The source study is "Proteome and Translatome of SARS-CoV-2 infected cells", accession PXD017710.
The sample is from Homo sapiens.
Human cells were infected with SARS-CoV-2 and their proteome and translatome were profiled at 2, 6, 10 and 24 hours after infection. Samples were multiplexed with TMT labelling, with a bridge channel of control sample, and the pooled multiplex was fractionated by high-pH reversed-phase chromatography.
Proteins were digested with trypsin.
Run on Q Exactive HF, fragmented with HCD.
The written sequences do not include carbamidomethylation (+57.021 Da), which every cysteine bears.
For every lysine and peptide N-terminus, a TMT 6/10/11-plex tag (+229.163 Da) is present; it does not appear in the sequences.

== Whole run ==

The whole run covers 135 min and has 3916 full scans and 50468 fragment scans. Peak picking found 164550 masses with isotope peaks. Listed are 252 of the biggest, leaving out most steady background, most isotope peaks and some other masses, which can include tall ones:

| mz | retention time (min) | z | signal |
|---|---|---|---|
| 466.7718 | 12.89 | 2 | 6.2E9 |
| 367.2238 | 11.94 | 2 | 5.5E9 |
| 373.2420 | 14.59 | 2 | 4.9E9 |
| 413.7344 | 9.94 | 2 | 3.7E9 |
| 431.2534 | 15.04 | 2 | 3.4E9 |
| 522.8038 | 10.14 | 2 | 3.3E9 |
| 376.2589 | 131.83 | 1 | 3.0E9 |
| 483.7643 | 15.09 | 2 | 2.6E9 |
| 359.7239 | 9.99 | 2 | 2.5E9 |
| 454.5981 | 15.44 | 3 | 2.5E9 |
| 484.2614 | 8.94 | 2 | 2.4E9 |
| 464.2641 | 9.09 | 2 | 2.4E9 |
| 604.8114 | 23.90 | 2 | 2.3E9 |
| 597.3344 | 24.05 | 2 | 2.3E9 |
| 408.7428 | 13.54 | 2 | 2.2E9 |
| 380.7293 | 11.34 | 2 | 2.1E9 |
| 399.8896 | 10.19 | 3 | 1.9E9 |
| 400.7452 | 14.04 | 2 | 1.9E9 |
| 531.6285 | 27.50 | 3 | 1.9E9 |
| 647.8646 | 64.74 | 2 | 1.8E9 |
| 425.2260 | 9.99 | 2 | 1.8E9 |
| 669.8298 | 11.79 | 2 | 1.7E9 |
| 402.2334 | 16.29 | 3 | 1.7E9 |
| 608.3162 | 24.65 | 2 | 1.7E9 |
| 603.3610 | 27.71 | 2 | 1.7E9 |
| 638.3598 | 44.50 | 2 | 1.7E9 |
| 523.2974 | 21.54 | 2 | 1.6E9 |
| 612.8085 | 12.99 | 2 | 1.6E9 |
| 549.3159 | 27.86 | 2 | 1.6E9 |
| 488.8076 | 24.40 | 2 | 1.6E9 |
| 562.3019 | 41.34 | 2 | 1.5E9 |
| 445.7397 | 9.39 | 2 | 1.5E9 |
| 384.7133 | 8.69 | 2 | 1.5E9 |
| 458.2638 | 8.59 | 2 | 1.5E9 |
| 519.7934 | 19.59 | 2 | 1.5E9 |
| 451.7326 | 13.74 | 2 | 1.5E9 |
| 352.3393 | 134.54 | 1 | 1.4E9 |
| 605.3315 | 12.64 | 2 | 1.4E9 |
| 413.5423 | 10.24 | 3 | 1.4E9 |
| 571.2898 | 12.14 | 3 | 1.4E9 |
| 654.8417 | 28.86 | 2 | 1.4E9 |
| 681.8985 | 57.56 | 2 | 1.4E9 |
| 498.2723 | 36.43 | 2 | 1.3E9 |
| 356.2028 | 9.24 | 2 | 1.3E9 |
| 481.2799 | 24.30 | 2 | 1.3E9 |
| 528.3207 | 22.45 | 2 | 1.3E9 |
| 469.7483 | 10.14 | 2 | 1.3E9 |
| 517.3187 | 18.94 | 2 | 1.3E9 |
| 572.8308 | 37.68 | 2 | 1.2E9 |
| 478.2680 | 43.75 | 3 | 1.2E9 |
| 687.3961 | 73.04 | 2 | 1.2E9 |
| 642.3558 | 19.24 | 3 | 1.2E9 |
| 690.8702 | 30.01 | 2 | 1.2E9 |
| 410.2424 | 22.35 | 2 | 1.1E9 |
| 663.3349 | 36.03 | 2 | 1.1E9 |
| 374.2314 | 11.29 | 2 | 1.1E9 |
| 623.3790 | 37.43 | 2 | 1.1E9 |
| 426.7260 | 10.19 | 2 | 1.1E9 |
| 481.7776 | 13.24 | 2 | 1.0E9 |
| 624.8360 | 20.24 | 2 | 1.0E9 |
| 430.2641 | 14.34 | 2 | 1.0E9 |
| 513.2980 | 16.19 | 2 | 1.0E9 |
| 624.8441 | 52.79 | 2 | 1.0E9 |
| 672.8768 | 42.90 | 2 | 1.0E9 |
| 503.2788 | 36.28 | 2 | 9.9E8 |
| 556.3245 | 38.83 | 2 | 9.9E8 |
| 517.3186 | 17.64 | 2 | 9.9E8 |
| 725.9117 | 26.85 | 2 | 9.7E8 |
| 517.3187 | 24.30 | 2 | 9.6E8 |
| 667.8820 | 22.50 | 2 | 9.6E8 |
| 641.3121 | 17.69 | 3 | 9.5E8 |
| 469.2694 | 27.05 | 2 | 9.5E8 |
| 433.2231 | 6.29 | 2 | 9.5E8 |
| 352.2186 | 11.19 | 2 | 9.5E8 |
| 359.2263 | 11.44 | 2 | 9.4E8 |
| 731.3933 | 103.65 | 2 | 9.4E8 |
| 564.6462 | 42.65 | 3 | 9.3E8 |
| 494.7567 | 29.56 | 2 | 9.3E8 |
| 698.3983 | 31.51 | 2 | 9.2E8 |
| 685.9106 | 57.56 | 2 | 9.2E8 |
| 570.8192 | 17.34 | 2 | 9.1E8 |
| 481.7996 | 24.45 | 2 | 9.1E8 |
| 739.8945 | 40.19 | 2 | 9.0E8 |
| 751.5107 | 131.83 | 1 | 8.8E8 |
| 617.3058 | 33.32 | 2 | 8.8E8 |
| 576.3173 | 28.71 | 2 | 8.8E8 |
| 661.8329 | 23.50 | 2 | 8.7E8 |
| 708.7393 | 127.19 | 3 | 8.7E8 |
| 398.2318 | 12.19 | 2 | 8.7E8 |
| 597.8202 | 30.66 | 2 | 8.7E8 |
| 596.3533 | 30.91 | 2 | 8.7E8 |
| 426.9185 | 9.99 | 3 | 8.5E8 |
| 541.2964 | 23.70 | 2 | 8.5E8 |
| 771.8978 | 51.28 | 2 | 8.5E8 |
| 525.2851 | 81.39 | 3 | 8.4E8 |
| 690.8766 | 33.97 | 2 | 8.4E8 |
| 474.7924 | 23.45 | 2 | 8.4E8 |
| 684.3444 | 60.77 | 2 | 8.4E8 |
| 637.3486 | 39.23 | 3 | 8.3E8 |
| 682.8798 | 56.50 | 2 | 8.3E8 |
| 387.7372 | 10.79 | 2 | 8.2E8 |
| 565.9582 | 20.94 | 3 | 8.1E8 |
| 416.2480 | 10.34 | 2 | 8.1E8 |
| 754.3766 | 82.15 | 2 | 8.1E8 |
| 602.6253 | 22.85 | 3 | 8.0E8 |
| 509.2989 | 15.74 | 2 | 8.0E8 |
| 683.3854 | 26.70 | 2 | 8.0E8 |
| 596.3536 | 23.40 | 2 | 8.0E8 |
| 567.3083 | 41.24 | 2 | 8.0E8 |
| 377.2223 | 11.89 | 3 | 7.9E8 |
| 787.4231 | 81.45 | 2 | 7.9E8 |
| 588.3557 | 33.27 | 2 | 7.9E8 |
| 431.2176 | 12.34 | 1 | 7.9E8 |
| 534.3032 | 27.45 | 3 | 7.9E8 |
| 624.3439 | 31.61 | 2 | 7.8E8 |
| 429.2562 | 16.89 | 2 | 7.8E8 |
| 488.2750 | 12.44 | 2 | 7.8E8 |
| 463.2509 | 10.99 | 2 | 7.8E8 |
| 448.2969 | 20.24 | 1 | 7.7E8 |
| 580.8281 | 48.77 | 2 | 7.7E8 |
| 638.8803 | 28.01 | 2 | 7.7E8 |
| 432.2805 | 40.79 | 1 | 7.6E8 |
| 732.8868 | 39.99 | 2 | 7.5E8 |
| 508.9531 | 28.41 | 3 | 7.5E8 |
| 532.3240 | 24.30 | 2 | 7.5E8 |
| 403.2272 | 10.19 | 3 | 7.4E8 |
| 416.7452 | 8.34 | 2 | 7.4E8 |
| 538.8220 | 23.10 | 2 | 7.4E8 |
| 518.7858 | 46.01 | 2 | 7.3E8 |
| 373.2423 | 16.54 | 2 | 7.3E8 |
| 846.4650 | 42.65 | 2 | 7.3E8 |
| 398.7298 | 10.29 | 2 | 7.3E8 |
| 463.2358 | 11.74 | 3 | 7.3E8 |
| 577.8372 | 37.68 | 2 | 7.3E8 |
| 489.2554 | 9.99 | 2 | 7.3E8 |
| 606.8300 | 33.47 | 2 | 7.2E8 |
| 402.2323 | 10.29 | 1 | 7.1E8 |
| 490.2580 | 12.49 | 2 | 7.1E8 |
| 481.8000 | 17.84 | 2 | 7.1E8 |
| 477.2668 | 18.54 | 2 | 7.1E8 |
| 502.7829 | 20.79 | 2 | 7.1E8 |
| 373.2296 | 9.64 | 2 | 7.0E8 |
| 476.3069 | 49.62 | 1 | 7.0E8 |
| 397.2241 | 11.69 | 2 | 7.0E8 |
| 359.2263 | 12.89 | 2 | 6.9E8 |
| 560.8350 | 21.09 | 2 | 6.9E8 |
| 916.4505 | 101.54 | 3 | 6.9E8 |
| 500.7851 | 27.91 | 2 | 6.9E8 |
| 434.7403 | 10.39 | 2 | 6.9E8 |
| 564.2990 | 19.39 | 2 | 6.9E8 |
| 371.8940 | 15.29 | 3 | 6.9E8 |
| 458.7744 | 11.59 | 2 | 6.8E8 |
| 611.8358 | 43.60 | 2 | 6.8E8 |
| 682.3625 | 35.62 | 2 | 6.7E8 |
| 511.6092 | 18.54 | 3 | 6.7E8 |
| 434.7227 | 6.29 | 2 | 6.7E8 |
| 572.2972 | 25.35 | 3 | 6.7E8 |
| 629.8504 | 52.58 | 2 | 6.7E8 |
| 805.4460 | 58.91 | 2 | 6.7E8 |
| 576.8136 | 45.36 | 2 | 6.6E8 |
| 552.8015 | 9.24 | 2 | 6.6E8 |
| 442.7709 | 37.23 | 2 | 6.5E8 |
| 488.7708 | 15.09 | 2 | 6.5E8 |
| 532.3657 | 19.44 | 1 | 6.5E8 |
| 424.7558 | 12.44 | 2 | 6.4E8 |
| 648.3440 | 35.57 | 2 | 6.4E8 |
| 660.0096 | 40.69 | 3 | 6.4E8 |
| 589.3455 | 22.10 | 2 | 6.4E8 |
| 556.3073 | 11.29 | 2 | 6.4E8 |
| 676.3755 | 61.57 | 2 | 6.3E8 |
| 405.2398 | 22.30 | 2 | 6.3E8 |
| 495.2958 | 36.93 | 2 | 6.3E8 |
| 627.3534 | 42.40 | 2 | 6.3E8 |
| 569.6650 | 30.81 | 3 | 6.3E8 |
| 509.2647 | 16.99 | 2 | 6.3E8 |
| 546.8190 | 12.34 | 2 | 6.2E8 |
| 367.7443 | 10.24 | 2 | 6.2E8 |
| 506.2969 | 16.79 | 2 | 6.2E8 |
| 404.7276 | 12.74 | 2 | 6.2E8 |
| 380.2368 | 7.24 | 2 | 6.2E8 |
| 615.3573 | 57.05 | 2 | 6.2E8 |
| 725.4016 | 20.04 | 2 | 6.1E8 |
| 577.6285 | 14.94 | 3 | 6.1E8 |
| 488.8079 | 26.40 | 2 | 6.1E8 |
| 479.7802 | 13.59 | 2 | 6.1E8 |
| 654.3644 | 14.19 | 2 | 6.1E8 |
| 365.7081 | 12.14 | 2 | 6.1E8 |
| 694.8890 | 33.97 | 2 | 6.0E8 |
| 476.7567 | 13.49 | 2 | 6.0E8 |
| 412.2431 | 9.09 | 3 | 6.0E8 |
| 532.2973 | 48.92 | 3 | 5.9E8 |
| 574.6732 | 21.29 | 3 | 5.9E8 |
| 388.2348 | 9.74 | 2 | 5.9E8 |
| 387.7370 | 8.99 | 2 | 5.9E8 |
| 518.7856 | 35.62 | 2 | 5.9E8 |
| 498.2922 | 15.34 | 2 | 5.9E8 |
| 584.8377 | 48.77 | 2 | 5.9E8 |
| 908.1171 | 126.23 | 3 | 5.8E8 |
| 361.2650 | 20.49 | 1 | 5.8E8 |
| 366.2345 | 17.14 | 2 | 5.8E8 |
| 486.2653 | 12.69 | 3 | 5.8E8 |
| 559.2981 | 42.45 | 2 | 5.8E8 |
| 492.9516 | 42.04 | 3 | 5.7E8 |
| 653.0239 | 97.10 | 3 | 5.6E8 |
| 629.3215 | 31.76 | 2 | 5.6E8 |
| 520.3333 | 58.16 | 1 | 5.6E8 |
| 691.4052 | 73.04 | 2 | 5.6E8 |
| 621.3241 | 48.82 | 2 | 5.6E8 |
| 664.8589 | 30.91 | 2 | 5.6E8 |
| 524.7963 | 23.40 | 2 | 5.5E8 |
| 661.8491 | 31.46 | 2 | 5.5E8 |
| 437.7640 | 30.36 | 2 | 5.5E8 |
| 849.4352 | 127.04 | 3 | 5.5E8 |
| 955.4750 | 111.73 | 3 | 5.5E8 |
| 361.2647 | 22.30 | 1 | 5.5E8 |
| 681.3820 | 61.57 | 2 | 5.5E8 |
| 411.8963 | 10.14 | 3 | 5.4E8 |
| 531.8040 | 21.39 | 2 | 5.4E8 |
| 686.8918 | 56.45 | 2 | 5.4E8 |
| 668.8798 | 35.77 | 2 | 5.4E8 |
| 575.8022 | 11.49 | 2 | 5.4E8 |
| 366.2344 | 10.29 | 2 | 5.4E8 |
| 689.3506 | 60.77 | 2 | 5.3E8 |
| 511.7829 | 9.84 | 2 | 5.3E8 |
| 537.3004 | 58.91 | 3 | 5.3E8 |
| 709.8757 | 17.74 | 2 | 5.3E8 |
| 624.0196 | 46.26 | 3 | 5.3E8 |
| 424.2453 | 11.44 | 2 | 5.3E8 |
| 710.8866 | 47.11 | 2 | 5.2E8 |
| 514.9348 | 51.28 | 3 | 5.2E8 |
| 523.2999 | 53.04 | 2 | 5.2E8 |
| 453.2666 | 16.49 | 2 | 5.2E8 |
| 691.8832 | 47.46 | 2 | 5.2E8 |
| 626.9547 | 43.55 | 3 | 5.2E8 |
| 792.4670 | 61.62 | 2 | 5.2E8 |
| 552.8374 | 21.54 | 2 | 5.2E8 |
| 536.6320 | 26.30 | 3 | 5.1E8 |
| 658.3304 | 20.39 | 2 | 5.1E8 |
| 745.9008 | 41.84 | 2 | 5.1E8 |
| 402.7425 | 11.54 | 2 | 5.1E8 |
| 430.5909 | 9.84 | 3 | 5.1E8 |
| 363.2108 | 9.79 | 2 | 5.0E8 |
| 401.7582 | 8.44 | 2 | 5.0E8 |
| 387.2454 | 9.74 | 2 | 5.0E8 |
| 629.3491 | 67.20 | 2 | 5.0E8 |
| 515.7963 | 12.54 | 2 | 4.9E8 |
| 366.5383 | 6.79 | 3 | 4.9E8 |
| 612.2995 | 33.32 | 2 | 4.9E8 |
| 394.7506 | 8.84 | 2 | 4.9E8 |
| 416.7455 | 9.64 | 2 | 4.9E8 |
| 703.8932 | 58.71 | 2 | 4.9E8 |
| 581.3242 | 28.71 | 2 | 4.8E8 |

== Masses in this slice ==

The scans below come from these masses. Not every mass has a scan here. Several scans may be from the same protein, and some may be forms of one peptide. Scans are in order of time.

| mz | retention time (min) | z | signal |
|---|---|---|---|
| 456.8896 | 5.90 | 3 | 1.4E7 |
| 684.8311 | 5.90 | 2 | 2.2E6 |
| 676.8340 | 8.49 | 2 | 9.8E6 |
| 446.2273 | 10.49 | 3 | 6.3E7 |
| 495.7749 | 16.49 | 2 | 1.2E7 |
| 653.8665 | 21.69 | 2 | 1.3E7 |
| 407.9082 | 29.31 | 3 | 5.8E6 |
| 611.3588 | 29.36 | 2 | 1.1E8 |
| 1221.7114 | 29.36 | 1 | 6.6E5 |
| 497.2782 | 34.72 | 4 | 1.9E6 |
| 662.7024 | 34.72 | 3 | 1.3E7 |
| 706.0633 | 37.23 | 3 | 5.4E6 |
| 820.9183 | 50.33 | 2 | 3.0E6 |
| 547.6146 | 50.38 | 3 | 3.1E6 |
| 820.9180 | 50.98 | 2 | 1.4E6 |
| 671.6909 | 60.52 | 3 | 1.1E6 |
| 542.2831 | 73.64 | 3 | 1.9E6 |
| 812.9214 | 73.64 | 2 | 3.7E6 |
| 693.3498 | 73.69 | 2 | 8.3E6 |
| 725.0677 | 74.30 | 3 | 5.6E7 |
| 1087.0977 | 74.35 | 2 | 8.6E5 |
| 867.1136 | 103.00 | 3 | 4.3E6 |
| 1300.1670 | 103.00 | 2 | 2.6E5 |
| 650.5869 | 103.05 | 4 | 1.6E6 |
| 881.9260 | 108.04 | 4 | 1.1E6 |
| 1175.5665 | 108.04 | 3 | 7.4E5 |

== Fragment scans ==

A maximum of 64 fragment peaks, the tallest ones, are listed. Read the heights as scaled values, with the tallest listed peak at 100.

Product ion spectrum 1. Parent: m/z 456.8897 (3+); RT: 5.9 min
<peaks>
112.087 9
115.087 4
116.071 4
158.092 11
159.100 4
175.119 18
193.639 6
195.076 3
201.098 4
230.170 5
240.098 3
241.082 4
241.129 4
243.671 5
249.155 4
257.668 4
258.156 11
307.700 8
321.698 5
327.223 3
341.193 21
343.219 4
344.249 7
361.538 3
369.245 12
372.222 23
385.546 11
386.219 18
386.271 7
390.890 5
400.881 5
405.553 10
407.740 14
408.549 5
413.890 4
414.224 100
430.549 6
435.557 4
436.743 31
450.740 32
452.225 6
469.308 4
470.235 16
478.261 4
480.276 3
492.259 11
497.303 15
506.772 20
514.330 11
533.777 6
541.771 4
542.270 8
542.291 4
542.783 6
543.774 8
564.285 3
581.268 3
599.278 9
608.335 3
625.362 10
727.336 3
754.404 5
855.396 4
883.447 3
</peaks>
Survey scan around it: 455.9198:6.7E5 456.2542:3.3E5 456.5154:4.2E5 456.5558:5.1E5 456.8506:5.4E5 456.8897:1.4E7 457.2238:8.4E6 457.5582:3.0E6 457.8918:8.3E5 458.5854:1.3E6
Fragment assignments: 112.087 [immonium R-17], 158.092 [y1-17], 175.119 [y1], 193.639 [b1^2+], 230.170 [tag ion], 249.155 [b2-17^2+], 257.668 [b2^2+], 258.156 [y2-64], 321.698 [b3^2+], 386.219 [b4^2+], 386.271 [b1], 435.557 [precursor-64^3+], 450.740 [b5^2+], 497.303 [b2-17], 514.330 [b2], 625.362 [b3-17], 754.404 [b4-17], 883.447 [b5-17]
Plausible peptides:
1) RQQEEM(ox)M(ox)R - almost certain

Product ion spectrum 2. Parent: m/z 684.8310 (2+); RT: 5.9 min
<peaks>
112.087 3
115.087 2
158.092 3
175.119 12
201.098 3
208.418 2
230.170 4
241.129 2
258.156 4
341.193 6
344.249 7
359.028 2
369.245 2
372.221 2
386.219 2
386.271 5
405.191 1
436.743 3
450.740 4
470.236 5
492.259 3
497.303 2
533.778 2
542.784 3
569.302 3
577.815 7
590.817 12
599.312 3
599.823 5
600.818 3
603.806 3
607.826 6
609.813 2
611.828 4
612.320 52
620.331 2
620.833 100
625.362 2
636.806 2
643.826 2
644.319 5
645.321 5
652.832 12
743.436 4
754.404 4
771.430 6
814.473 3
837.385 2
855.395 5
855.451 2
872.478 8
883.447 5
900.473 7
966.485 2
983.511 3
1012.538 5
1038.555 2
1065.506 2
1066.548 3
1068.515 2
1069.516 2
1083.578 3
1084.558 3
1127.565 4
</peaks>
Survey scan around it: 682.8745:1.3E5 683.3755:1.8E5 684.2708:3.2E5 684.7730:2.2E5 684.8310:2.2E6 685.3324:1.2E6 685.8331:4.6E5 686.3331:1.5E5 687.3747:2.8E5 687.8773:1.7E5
The same neutral mass as scan 1, at another charge and at about the same time. The peaks in common include that scan's b1, b4^2+, b5^2+ and y1.
Fragment assignments: 112.087 [immonium R-17], 158.092 [y1-17], 175.119 [y1], 230.170 [tag ion], 258.156 [y2-64], 386.219 [b4^2+], 386.271 [b1], 405.191 [y3-64], 450.740 [b5^2+], 497.303 [b2-17], 625.362 [b3-17], 652.832 [precursor-64^2+], 743.436 [a4], 754.404 [b4-17], 771.430 [b4], 872.478 [a5], 883.447 [b5-17], 900.473 [b5], 983.511 [b6-64]
Plausible peptides:
1) RQQEEM(ox)M(ox)R - highly likely

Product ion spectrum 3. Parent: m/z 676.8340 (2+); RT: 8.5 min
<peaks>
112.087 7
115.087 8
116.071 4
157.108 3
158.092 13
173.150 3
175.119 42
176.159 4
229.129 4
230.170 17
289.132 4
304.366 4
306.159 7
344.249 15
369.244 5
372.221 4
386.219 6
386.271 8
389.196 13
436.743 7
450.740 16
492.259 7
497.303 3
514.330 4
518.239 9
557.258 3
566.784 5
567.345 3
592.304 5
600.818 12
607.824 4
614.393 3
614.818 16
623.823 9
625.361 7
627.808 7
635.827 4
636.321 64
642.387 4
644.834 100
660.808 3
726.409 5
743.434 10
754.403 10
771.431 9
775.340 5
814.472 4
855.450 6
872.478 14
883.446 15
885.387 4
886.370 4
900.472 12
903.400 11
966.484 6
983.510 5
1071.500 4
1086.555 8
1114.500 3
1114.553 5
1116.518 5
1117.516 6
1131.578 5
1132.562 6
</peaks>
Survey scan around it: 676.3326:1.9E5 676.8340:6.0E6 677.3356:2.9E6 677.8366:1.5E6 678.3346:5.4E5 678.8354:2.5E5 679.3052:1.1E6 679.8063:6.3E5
Compared with scan 1, this peptide measures about 15.99 Da lighter. Shared peaks include that scan's b1, b2, b4^2+, b5^2+ and y1.
Fragment assignments: 112.087 [immonium R-17], 157.108 [y1-18], 158.092 [y1-17], 175.119 [y1], 230.170 [tag ion], 289.132 [y2-17], 306.159 [y2], 386.219 [b4^2+], 386.271 [b1], 389.196 [y3-64], 450.740 [b5^2+], 497.303 [b2-17], 514.330 [b2], 518.239 [y4-64], 614.393 [a3], 625.361 [b3-17], 642.387 [b3], 644.834 [precursor-64^2+], 743.434 [a4], 754.403 [b4-17], 771.431 [b4], 775.340 [y6-64], 872.478 [a5], 883.446 [b5-17], 900.472 [b5], 903.400 [y7-64], 983.510 [b6-64], 1114.553 [b7-64]
Plausible peptides:
1) RQQEEM(ox)MR - almost certain

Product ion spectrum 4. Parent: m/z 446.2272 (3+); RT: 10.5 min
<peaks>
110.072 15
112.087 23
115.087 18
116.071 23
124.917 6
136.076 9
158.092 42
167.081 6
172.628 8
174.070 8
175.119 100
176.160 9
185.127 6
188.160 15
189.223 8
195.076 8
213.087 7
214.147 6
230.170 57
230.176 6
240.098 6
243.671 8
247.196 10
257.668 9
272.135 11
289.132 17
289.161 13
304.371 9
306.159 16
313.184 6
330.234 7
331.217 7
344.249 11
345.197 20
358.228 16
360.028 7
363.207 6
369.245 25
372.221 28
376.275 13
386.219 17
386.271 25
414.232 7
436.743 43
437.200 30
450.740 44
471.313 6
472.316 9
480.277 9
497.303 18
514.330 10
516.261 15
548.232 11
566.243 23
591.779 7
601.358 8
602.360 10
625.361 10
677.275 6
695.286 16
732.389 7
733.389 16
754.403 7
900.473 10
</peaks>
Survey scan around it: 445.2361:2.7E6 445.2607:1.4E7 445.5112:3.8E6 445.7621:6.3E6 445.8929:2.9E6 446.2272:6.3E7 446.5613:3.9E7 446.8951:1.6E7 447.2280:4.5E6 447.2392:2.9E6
Compared with scan 3, the neutral mass is about 15.99 Da lighter. The peaks in common include scan 3's b1, b2, b4^2+, b5, b5^2+, y1 and y2.
Fragment assignments: 112.087 [immonium R-17], 158.092 [y1-17], 175.119 [y1], 230.170 [tag ion], 257.668 [b2^2+], 289.132 [y2-17], 306.159 [y2], 313.184 [b3-17^2+], 386.219 [b4^2+], 386.271 [b1], 437.200 [y3], 450.740 [b5^2+], 497.303 [b2-17], 514.330 [b2], 516.261 [b6^2+], 548.232 [y4-18], 566.243 [y4], 625.361 [b3-17], 677.275 [y5-18], 695.286 [y5], 754.403 [b4-17], 900.473 [b5]
Plausible peptides:
1) RQQEEMMR - almost certain

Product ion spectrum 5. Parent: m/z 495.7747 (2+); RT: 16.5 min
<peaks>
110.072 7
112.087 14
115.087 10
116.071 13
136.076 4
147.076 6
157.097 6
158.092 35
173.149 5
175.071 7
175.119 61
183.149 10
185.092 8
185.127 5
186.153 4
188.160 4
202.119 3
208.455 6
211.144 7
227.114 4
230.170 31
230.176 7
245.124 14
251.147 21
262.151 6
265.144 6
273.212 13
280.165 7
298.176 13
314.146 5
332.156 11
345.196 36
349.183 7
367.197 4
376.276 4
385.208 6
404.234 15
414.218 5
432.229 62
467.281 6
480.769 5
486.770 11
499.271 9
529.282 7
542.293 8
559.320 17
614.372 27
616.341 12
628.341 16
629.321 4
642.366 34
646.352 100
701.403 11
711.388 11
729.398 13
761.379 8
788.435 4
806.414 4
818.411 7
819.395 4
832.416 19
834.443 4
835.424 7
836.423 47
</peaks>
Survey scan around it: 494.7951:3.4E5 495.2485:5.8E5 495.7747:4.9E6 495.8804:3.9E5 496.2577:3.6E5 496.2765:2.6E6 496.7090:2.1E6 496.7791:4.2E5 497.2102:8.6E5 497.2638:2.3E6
Fragment assignments: 112.087 [immonium R-17], 147.076 [int SS-28], 157.097 [int SP-28], 158.092 [y1-17], 175.071 [int SS], 175.119 [y1], 183.149 [int PL-28], 185.092 [int SP], 211.144 [int PL], 230.170 [tag ion], 245.124 [y2-17], 262.151 [y2], 280.165 [y5^2+], 298.176 [int SPL], 332.156 [y3-17], 345.196 [b1], 349.183 [y3], 385.208 [int SPLS], 404.234 [a2], 414.218 [b2-18], 432.229 [b2], 486.770 [precursor-18^2+], 529.282 [b3], 542.293 [y5-17], 559.320 [y5], 614.372 [a4], 628.341 [y6-18], 629.321 [y6-17], 642.366 [b4], 646.352 [y6], 701.403 [a5], 711.388 [b5-18], 729.398 [b5]
Plausible peptides:
1) DSPLSSR - almost certain

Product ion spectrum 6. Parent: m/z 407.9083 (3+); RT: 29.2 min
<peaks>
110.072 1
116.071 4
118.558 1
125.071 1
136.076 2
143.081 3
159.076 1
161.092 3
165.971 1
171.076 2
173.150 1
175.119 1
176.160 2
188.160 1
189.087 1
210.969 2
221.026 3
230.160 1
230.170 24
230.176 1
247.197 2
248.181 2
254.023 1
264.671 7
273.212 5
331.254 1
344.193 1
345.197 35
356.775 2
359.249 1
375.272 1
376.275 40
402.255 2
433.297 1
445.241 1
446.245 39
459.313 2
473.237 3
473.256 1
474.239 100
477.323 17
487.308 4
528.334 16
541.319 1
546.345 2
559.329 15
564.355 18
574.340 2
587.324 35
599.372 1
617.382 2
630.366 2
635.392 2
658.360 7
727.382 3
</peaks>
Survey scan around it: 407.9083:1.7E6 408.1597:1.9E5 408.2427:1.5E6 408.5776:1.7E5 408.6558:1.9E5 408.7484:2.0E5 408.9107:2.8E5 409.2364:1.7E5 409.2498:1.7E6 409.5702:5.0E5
Fragment assignments: 159.076 [int AS], 161.092 [int ST-28], 171.076 [int ST-18], 189.087 [int ST], 230.160 [y2-18^2+], 230.170 [tag ion], 345.197 [b1], 359.249 [y1-17], 376.275 [y1], 446.245 [a2], 459.313 [y2-18], 474.239 [b2], 477.323 [y2], 546.345 [y3-18], 559.329 [a3], 564.355 [y3], 587.324 [b3], 617.382 [y4-18], 630.366 [a4], 635.392 [y4], 658.360 [b4], 727.382 [b5-18]
Plausible peptides:
1) DELASTK - almost certain

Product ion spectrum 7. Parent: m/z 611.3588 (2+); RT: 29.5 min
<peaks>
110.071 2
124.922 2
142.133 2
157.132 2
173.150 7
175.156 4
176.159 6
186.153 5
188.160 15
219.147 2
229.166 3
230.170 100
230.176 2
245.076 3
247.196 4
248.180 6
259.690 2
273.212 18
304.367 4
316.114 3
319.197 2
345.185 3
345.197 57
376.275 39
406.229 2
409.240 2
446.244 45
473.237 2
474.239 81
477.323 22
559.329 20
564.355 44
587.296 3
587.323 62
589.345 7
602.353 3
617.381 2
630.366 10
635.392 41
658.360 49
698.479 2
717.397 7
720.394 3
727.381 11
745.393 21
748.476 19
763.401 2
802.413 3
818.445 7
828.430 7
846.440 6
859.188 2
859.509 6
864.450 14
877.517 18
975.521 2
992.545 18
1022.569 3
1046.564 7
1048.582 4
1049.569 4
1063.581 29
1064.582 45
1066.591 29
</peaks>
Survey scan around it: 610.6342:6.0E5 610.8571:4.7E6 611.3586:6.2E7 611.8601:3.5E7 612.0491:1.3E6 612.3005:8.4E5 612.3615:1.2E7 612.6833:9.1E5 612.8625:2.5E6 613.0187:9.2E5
Same neutral mass as scan 6, at another charge and at about the same time. Recurring here: that scan's b1, b2, b3, b4, y1, y2, y3 and y4.
Fragment assignments: 230.170 [tag ion], 345.197 [b1], 376.275 [y1], 446.244 [a2], 474.239 [b2], 477.323 [y2], 559.329 [a3], 564.355 [y3], 587.323 [b3], 602.353 [precursor-18^2+], 617.381 [y4-18], 630.366 [a4], 635.392 [y4], 658.360 [b4], 717.397 [a5], 727.381 [b5-18], 745.393 [b5], 748.476 [y5], 818.445 [a6], 828.430 [b6-18], 846.440 [b6], 859.509 [y6-18], 877.517 [y6]
Plausible peptides:
1) DELASTK - almost certain

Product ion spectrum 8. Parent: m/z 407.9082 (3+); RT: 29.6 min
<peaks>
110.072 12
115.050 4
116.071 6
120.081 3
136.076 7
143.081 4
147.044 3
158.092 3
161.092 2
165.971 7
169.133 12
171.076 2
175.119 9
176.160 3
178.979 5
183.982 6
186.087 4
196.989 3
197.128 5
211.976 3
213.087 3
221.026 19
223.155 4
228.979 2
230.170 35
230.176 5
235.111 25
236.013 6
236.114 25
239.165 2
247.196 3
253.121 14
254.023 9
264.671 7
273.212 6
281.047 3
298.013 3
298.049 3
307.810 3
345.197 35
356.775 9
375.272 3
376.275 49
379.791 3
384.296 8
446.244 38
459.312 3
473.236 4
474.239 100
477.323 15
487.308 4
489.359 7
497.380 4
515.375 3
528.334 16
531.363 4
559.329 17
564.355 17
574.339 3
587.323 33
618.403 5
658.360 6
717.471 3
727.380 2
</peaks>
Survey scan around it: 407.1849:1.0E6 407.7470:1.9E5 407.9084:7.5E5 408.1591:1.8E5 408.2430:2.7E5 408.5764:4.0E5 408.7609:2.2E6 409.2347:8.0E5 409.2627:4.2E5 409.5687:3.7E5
Same neutral mass as scan 7, at another charge and at about the same time. Recurring here: scan 7's b1, b2, b3, b4, y1, y2 and y3.
Fragment assignments: 230.170 [tag ion], 239.165 [y2^2+], 345.197 [b1], 376.275 [y1], 446.244 [a2], 459.312 [y2-18], 474.239 [b2], 477.323 [y2], 559.329 [a3], 564.355 [y3], 587.323 [b3], 658.360 [b4], 727.380 [b5-18]
Plausible peptides:
1) DELASTK - almost certain

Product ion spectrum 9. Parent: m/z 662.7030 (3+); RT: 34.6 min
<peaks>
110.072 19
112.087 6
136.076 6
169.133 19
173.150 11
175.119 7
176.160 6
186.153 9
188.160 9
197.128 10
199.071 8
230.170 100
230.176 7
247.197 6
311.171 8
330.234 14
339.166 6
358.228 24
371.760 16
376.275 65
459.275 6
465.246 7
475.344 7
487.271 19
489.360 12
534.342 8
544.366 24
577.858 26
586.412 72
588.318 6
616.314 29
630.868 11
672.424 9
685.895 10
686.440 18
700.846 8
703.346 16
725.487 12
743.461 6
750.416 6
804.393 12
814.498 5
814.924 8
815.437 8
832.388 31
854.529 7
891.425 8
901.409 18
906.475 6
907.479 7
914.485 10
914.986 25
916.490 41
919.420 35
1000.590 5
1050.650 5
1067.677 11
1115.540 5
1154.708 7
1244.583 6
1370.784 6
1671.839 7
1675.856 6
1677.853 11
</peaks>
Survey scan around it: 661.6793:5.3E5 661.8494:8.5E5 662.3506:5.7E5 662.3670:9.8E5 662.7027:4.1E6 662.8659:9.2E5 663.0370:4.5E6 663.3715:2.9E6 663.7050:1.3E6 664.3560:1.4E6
Fragment assignments: 112.087 [immonium R-17], 169.133 [int PV-28], 197.128 [int PV], 230.170 [tag ion], 330.234 [a1], 358.228 [b1], 371.760 [y4^2+], 376.275 [y1], 459.275 [a2], 487.271 [b2], 489.360 [y2], 534.342 [y7^2+], 577.858 [y8^2+], 586.412 [y3], 588.318 [a3], 616.314 [b3], 685.895 [y10^2+], 700.846 [b10^2+], 703.346 [b4], 725.487 [y4-17], 750.416 [y11^2+], 804.393 [a5], 832.388 [b5], 854.529 [y5-17], 891.425 [a6], 901.409 [b6-18], 919.420 [b6], 1050.650 [y7-17], 1067.677 [y7], 1115.540 [b8], 1154.708 [y8], 1244.583 [b9], 1370.784 [y10]
Plausible peptides:
1) QEESESPVERPLK - almost certain

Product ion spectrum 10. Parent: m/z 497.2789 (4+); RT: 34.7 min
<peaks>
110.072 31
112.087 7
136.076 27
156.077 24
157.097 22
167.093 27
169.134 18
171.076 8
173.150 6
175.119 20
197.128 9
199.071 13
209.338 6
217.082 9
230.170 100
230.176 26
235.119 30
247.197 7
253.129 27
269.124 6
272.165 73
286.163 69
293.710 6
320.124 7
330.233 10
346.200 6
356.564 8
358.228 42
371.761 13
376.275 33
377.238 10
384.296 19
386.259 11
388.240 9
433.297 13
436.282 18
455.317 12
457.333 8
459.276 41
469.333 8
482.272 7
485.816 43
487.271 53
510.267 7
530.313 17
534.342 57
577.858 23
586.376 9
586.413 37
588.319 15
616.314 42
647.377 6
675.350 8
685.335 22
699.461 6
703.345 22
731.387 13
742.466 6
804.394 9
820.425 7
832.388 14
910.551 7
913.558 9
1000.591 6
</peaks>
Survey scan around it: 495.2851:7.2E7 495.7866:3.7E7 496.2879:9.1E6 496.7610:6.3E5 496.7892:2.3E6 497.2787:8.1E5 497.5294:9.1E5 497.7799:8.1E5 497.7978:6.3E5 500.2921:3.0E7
The same neutral mass as scan 9, in a different charge state and at about the same time. The peaks in common include that scan's b3, b4, b5, y1, y3, y4^2+, y7^2+ and y8^2+.
Fragment assignments: 112.087 [immonium R-17], 230.170 [tag ion], 293.710 [y3^2+], 330.233 [a1], 356.564 [y7^3+], 358.228 [b1], 371.761 [y4^2+], 376.275 [y1], 436.282 [y5^2+], 459.276 [a2], 482.272 [int PVER], 485.816 [y6^2+], 487.271 [b2], 534.342 [y7^2+], 577.858 [y8^2+], 586.413 [y3], 588.319 [a3], 616.314 [b3], 675.350 [a4], 685.335 [b4-18], 703.345 [b4], 804.394 [a5], 832.388 [b5]
Plausible peptides:
1) QEESESPVERPLK - almost certain

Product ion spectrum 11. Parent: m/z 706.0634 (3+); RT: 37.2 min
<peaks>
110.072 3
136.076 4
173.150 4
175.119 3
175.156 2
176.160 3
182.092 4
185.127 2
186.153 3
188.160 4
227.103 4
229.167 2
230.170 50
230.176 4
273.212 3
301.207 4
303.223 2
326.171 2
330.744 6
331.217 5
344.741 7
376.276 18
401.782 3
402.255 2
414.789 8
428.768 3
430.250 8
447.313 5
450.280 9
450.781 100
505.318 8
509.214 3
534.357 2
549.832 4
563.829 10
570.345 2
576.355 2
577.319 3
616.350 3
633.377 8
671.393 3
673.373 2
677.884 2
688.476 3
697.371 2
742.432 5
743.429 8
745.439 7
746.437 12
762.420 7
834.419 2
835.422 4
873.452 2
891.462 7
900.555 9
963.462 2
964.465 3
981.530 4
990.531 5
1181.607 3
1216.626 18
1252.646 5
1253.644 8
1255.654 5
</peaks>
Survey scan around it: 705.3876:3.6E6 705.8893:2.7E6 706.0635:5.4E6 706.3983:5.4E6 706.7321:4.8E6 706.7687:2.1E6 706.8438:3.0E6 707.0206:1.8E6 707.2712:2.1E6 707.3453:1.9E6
Fragment assignments: 227.103 [int PE], 230.170 [tag ion], 303.223 [a1], 326.171 [int PEV], 331.217 [b1], 344.741 [b2^2+], 376.276 [y1], 450.781 [b4^2+], 505.318 [y2], 563.829 [b6^2+], 570.345 [int KPD], 616.350 [y3-17], 633.377 [y3], 677.884 [b8^2+], 688.476 [b2], 762.420 [y4], 873.452 [y5-18], 891.462 [y5], 900.555 [b4], 990.531 [y6], 1216.626 [y8]
Plausible peptides:
1) TKPDPEVEEQEK - almost certain

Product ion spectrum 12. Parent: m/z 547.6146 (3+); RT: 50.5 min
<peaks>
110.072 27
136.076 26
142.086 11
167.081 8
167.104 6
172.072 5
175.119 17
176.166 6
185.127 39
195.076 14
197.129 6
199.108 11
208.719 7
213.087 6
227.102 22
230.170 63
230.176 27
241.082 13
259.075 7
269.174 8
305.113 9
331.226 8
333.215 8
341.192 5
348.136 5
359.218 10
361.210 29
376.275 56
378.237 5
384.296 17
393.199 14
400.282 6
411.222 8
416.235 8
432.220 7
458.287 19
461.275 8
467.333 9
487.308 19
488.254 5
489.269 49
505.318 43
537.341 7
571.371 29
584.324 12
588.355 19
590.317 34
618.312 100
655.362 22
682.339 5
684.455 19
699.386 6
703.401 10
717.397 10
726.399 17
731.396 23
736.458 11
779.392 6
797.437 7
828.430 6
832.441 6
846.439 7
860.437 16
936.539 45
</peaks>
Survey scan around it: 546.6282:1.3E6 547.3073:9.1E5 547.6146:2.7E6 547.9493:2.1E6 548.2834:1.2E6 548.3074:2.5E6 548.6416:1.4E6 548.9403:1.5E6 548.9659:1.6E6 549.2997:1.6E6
Fragment assignments: 230.170 [tag ion], 333.215 [a1], 361.210 [b1], 376.275 [y1], 461.275 [a2], 487.308 [y2-18], 489.269 [b2], 505.318 [y2], 588.355 [y3-64], 590.317 [a3], 618.312 [b3], 703.401 [a4], 717.397 [y4-64], 731.396 [b4], 832.441 [a5], 846.439 [y5-64], 860.437 [b5]
Plausible peptides:
1) MQEIEEM(ox)EK - almost certain

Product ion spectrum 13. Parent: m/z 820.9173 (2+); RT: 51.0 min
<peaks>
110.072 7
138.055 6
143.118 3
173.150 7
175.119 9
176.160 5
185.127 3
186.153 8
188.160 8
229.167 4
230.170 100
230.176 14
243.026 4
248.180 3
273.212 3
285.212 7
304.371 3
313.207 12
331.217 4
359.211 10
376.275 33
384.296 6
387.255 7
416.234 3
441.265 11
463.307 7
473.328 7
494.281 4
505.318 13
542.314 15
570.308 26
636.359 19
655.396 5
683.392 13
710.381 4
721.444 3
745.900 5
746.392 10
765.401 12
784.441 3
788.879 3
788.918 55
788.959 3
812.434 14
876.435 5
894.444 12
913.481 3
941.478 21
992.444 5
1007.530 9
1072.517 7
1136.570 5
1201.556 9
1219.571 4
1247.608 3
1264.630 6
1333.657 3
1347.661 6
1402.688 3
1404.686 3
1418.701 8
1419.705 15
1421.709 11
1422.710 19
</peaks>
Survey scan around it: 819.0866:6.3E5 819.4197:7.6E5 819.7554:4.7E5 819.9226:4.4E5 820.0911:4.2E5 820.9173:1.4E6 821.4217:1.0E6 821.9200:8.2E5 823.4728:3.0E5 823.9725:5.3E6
Fragment assignments: 230.170 [tag ion], 376.275 [y1], 441.265 [b2-64], 505.318 [y2], 570.308 [b3-64], 636.359 [y3], 683.392 [b4-64], 765.401 [y4], 788.918 [precursor-64^2+], 812.434 [b5-64], 876.435 [b5], 894.444 [y5], 941.478 [b6-64], 1007.530 [y6], 1072.517 [b7-64], 1136.570 [y7], 1201.556 [b8-64], 1247.608 [y8-17], 1264.630 [y8]
Plausible peptides:
1) M(ox)QEIEEMEK - almost certain

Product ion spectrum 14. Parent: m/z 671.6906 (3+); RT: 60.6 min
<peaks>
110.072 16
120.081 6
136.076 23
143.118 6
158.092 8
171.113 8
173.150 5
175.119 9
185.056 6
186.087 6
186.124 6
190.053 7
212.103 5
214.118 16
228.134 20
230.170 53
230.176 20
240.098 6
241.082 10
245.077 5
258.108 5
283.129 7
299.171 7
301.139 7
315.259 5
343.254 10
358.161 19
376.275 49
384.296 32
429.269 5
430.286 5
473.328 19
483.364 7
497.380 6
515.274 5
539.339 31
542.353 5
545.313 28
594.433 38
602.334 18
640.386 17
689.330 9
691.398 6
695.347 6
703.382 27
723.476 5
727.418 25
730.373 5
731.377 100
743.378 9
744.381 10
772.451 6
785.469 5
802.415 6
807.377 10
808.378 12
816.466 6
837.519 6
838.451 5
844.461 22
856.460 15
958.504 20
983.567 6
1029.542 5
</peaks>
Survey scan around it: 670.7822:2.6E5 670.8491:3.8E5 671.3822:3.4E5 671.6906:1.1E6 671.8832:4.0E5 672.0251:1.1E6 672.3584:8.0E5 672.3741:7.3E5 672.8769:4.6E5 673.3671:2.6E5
Fragment assignments: 136.076 [immonium Y], 158.092 [int NA-28], 186.087 [int NA], 228.134 [int IN], 230.170 [tag ion], 240.098 [int QE-18], 258.108 [int QE], 299.171 [int INA], 315.259 [a1], 343.254 [b1], 376.275 [y1], 430.286 [b2], 539.339 [y2], 545.313 [b3], 602.334 [b4], 640.386 [y3], 703.382 [a5], 727.418 [y4], 731.377 [b5], 816.466 [a6], 838.451 [y5-18], 844.461 [b6], 856.460 [y5], 958.504 [b7], 1029.542 [b8]
Plausible peptides:
1) LSDGEINAQESTYK - almost certain

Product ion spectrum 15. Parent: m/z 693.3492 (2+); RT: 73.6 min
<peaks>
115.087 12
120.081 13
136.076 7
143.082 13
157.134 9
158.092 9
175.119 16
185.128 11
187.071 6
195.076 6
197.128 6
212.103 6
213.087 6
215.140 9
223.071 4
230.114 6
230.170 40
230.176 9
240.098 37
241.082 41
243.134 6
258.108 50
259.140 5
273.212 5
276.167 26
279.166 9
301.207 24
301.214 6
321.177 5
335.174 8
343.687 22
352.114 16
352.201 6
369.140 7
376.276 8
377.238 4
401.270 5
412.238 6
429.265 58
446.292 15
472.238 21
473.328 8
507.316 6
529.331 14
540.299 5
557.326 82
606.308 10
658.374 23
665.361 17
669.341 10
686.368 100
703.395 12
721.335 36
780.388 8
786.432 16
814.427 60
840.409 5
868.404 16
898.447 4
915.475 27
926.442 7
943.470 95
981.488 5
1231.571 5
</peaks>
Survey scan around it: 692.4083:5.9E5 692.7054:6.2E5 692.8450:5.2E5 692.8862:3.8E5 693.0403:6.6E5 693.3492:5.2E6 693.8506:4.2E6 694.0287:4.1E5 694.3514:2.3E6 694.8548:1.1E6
Fragment assignments: 120.081 [immonium F], 158.092 [y1-17], 175.119 [y1], 230.170 [tag ion], 259.140 [y2-17], 276.167 [y2], 377.238 [b1], 606.308 [b3], 665.361 [y5], 721.335 [b4], 780.388 [y6], 840.409 [a5], 868.404 [b5], 981.488 [b6]
Plausible peptides:
1) FNDDFIETR - highly likely

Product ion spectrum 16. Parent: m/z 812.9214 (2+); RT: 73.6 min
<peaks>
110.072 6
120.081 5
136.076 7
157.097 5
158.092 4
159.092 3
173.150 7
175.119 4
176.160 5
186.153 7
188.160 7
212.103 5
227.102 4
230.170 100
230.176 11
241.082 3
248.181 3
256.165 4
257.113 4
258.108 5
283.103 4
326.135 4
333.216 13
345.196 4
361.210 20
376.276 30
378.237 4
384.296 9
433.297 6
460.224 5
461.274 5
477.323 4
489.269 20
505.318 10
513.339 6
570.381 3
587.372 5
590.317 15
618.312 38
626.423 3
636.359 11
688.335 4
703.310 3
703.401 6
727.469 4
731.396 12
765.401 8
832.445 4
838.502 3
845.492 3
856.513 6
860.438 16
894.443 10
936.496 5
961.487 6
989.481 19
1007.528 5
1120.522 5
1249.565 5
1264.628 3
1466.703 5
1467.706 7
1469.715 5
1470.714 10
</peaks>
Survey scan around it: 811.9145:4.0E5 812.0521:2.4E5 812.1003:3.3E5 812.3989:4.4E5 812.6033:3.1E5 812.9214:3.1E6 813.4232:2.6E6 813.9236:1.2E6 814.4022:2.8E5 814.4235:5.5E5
Against scan 13, this peptide measures about 15.99 Da lighter. Shared peaks include scan 13's y1, y2, y3, y4, y5, y6 and y8. Shifted by that mass: that scan's b5 to 860.438.
Fragment assignments: 230.170 [tag ion], 258.108 [int QE], 333.216 [a1], 361.210 [b1], 376.276 [y1], 461.274 [a2], 489.269 [b2], 505.318 [y2], 590.317 [a3], 618.312 [b3], 636.359 [y3], 703.401 [a4], 731.396 [b4], 765.401 [y4], 832.445 [a5], 860.438 [b5], 894.443 [y5], 961.487 [a6], 989.481 [b6], 1007.528 [y6], 1120.522 [b7], 1249.565 [b8], 1264.628 [y8]
Plausible peptides:
1) MQEIEEMEK - almost certain

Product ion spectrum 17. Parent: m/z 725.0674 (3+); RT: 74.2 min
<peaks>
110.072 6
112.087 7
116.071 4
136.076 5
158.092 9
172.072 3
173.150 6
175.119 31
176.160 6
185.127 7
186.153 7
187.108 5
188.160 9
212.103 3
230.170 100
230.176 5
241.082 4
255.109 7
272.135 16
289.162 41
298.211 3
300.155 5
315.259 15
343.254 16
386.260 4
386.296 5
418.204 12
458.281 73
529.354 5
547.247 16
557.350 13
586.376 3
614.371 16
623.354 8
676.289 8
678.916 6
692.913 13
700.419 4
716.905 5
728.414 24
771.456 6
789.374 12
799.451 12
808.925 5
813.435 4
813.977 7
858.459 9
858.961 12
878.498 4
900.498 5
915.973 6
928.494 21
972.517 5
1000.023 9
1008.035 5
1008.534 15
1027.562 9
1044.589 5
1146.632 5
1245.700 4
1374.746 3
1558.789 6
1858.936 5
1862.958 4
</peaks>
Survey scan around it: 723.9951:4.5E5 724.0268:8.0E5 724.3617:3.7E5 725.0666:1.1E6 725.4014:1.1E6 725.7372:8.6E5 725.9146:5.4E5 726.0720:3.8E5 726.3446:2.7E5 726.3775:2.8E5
Fragment assignments: 112.087 [immonium R-17], 158.092 [y1-17], 172.072 [int GN], 175.119 [y1], 230.170 [tag ion], 272.135 [y2-17], 289.162 [y2], 300.155 [int AEV], 315.259 [a1], 343.254 [b1], 418.204 [y3], 458.281 [b2], 529.354 [a3], 547.247 [y4], 557.350 [b3], 586.376 [a4], 614.371 [b4], 623.354 [y8^2+], 676.289 [y5], 692.913 [b9^2+], 700.419 [a5], 728.414 [b5], 771.456 [a6], 789.374 [y6], 799.451 [b6], 808.925 [y12^2+], 813.977 [b11^2+], 858.459 [y13^2+], 858.961 [y13^2+ 13C], 878.498 [b12^2+], 900.498 [a7], 915.973 [y14^2+], 928.494 [b7], 1027.562 [b8], 1146.632 [y7], 1245.700 [y8], 1374.746 [y9]
Plausible peptides:
1) LDVGNAEVKLEEENR - almost certain

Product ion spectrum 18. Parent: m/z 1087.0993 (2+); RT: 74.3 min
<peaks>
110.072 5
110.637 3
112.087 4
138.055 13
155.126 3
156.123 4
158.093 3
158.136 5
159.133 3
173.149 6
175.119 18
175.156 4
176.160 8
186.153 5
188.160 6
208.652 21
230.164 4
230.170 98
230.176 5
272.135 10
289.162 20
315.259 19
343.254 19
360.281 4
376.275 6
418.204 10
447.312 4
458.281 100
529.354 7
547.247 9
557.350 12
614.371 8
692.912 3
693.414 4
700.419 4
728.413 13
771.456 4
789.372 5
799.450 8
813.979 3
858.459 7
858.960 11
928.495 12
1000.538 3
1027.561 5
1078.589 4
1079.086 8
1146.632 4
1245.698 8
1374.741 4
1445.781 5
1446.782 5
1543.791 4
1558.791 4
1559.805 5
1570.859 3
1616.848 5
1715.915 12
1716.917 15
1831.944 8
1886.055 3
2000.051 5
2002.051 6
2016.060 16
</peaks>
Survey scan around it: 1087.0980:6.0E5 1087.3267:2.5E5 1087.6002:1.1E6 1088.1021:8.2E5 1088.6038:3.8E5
The same neutral mass as scan 17, at another charge and at about the same time. The peaks in common include that scan's y2, y3, y4, y6, y7, y8, y9 and y13^2+.
Fragment assignments: 112.087 [immonium R-17], 158.093 [y1-17], 175.119 [y1], 230.170 [tag ion], 272.135 [y2-17], 289.162 [y2], 315.259 [a1], 343.254 [b1], 418.204 [y3], 458.281 [b2], 529.354 [a3], 547.247 [y4], 557.350 [b3], 614.371 [b4], 692.912 [b9^2+], 693.414 [b9^2+ 13C], 700.419 [a5], 728.413 [b5], 771.456 [a6], 789.372 [y6], 799.450 [b6], 813.979 [b11^2+], 858.459 [y13^2+], 858.960 [y13^2+ 13C], 928.495 [b7], 1027.561 [b8], 1078.589 [precursor-17^2+], 1079.086 [precursor-17^2+ 13C], 1146.632 [y7], 1245.698 [y8], 1374.741 [y9], 1445.781 [y10], 1446.782 [y10 13C], 1616.848 [y12], 1715.915 [y13], 1716.917 [y13 13C]
Plausible peptides:
1) LDVGNAEVKLEEENR - almost certain

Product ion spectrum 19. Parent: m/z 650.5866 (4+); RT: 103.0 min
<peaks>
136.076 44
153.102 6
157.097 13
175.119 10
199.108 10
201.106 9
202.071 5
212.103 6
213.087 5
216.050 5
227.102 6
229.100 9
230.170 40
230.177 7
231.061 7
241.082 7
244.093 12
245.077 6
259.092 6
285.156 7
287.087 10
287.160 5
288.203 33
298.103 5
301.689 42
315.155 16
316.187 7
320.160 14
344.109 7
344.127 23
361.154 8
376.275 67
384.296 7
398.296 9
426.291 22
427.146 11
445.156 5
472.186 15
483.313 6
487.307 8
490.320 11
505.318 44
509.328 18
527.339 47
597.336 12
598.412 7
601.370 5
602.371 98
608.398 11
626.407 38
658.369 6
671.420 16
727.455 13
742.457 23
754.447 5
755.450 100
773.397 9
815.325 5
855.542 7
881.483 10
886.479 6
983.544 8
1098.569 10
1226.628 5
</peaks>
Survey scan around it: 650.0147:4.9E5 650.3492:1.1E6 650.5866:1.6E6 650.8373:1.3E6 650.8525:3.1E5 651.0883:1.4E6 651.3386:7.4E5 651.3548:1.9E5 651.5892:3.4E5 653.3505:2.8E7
Fragment assignments: 199.108 [int EP-28], 201.106 [int PM-28], 227.102 [int EP], 229.100 [int PM], 230.170 [tag ion], 231.061 [int DD], 241.082 [int EE-18], 244.093 [int DQ], 245.077 [int DE], 259.092 [int EE], 301.689 [y3^2+], 344.127 [int PMD], 376.275 [y1], 398.296 [a2], 426.291 [b2], 472.186 [int PMDQ], 487.307 [y2-18], 505.318 [y2], 509.328 [b3-18], 527.339 [b3], 598.412 [a4], 602.371 [y3], 608.398 [b4-18], 626.407 [b4], 727.455 [a5], 755.450 [b5], 983.544 [b7], 1098.569 [b8], 1226.628 [b9]
Plausible peptides:
1) PVTVEPMDQLDDEEGLPEK - almost certain

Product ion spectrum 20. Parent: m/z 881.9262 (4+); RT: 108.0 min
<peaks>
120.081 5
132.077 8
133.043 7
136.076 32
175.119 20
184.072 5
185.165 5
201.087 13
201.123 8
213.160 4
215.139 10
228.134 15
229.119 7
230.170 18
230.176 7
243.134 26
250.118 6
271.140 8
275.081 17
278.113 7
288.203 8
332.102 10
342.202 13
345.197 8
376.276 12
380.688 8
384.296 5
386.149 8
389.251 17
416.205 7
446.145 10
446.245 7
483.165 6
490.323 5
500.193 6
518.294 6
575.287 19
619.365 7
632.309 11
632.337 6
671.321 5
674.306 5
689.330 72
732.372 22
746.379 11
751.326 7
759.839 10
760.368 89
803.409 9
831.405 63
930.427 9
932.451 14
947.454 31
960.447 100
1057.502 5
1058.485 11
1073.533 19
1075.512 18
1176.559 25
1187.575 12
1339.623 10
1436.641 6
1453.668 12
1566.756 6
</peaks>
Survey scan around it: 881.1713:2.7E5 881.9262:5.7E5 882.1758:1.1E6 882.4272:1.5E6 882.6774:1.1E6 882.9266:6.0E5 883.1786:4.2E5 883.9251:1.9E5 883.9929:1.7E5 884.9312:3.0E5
Fragment assignments: 133.043 [immonium C(cam)], 136.076 [immonium Y], 175.119 [y1], 185.165 [int VI-28], 201.087 [int AE], 201.123 [int EV-28], 213.160 [int VI], 215.139 [int TL], 228.134 [int IN], 229.119 [int EV], 230.170 [tag ion], 243.134 [int EI], 250.118 [int NY-28], 271.140 [int NGV], 275.081 [int NC], 278.113 [int NY], 288.203 [y2], 332.102 [int CNG], 342.202 [int VIE], 345.197 [b1], 389.251 [y3], 446.145 [int NCNG], 446.245 [b2], 518.294 [y4], 575.287 [b3], 632.309 [b4], 632.337 [y5], 671.321 [b5-18], 689.330 [b5], 732.372 [a6], 746.379 [y6], 760.368 [b6], 803.409 [a7], 831.405 [b7], 930.427 [y8-17], 932.451 [a8], 947.454 [y8], 960.447 [b8], 1057.502 [y9-18], 1058.485 [y9-17], 1073.533 [b9], 1075.512 [y9], 1176.559 [y10], 1187.575 [b10], 1339.623 [y11], 1436.641 [y12-17], 1453.668 [y12], 1566.756 [y13]
Plausible peptides:
1) DTEGGAAEINCNGVIEVINYTQNSNNETLR - almost certain

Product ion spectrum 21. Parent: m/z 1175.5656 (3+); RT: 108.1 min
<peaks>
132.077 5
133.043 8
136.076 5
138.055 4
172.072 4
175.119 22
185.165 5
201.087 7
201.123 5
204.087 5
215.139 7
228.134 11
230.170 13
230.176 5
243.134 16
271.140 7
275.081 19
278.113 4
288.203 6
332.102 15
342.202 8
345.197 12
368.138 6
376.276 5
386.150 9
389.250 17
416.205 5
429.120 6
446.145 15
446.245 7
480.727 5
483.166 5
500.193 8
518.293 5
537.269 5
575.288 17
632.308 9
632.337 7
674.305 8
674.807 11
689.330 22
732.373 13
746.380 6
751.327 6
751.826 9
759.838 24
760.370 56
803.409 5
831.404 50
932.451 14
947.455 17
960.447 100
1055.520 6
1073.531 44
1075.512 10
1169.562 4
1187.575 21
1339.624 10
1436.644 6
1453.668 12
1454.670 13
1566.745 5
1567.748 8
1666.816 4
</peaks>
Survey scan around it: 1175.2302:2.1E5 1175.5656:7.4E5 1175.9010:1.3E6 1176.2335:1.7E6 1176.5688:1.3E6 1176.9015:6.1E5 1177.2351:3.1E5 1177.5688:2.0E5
Same neutral mass as scan 20, in a different charge state and at about the same time. Recurring here: scan 20's y4, y5, y6, y8, y9, y11, y12 and y13.
Fragment assignments: 133.043 [immonium C(cam)], 136.076 [immonium Y], 172.072 [int NG], 175.119 [y1], 201.087 [int AE], 215.139 [int TL], 228.134 [int IN], 230.170 [tag ion], 243.134 [int EI], 271.140 [int NGV], 275.081 [int NC], 278.113 [int NY], 288.203 [y2], 332.102 [int CNG], 342.202 [int VIE], 345.197 [b1], 389.250 [y3], 446.145 [int NCNG], 446.245 [b2], 518.293 [y4], 575.288 [b3], 632.308 [b4], 632.337 [y5], 689.330 [b5], 732.373 [a6], 746.380 [y6], 760.370 [b6], 803.409 [a7], 831.404 [b7], 932.451 [a8], 947.455 [y8], 960.447 [b8], 1055.520 [b9-18], 1073.531 [b9], 1075.512 [y9], 1169.562 [y20^2+], 1187.575 [b10], 1339.624 [y11], 1436.644 [y12-17], 1453.668 [y12], 1454.670 [y12 13C], 1566.745 [y13], 1567.748 [y13 13C]
Plausible peptides:
1) DTEGGAAEINCNGVIEVINYTQNSNNETLR - almost certain

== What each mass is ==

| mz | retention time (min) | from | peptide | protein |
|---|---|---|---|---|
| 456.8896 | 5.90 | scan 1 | RQQEEM(ox)M(ox)R | NONO |
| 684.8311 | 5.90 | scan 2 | RQQEEM(ox)M(ox)R | NONO |
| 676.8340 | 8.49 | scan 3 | RQQEEM(ox)MR | NONO |
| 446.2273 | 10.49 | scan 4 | RQQEEMMR | NONO |
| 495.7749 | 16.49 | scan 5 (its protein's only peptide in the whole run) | DSPLSSR | HSPB8 (rests on one peptide) |
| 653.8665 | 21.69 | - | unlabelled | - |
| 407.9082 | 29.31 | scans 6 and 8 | DELASTK | BCAP31 |
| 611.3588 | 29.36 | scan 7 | DELASTK | BCAP31 |
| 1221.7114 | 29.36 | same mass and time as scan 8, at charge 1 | DELASTK | BCAP31 |
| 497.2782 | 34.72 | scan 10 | QEESESPVERPLK | SRPK1 |
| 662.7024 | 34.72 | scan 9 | QEESESPVERPLK | SRPK1 |
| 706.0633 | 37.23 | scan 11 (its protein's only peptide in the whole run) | TKPDPEVEEQEK | MED8 (rests on one peptide) |
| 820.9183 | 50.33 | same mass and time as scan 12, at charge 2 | MQEIEEM(ox)EK | SRPK1 |
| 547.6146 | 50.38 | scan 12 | MQEIEEM(ox)EK | SRPK1 |
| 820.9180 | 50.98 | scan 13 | M(ox)QEIEEMEK | SRPK1 |
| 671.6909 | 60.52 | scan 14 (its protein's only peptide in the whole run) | LSDGEINAQESTYK | QSER1 (rests on one peptide) |
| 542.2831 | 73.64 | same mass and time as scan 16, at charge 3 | MQEIEEMEK | SRPK1 |
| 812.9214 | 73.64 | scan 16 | MQEIEEMEK | SRPK1 |
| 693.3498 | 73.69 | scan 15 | FNDDFIETR | SNX7 |
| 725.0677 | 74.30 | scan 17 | LDVGNAEVKLEEENR | BCAP31 |
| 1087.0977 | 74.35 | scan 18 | LDVGNAEVKLEEENR | BCAP31 |
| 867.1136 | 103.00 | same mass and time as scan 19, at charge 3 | PVTVEPMDQLDDEEGLPEK | NONO |
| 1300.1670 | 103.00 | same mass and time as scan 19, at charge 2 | PVTVEPMDQLDDEEGLPEK | NONO |
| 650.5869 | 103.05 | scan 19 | PVTVEPMDQLDDEEGLPEK | NONO |
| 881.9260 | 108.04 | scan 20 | DTEGGAAEINCNGVIEVINYTQNSNNETLR | SRPK1 |
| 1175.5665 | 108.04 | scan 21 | DTEGGAAEINCNGVIEVINYTQNSNNETLR | SRPK1 |

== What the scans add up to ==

- Scans 1, 2, 3, 4 and 19: 2 peptides of Non-POU domain-containing octamer-binding protein (NONO, Q15233). These scans cover residues 221-239 and 357-364 of its 471 residues.
- Scans 6, 7, 8, 17 and 18: 2 peptides of B-cell receptor-associated protein 31 (BCAP31, P51572). These scans cover residues 168-182 and 193-199 of its 246 residues.
- Scans 9, 10, 12, 13, 16, 20 and 21: 3 peptides of SRSF protein kinase 1 (SRPK1, Q96SB4). These scans cover residues 286-294, 306-318 and 346-375 of its 655 residues.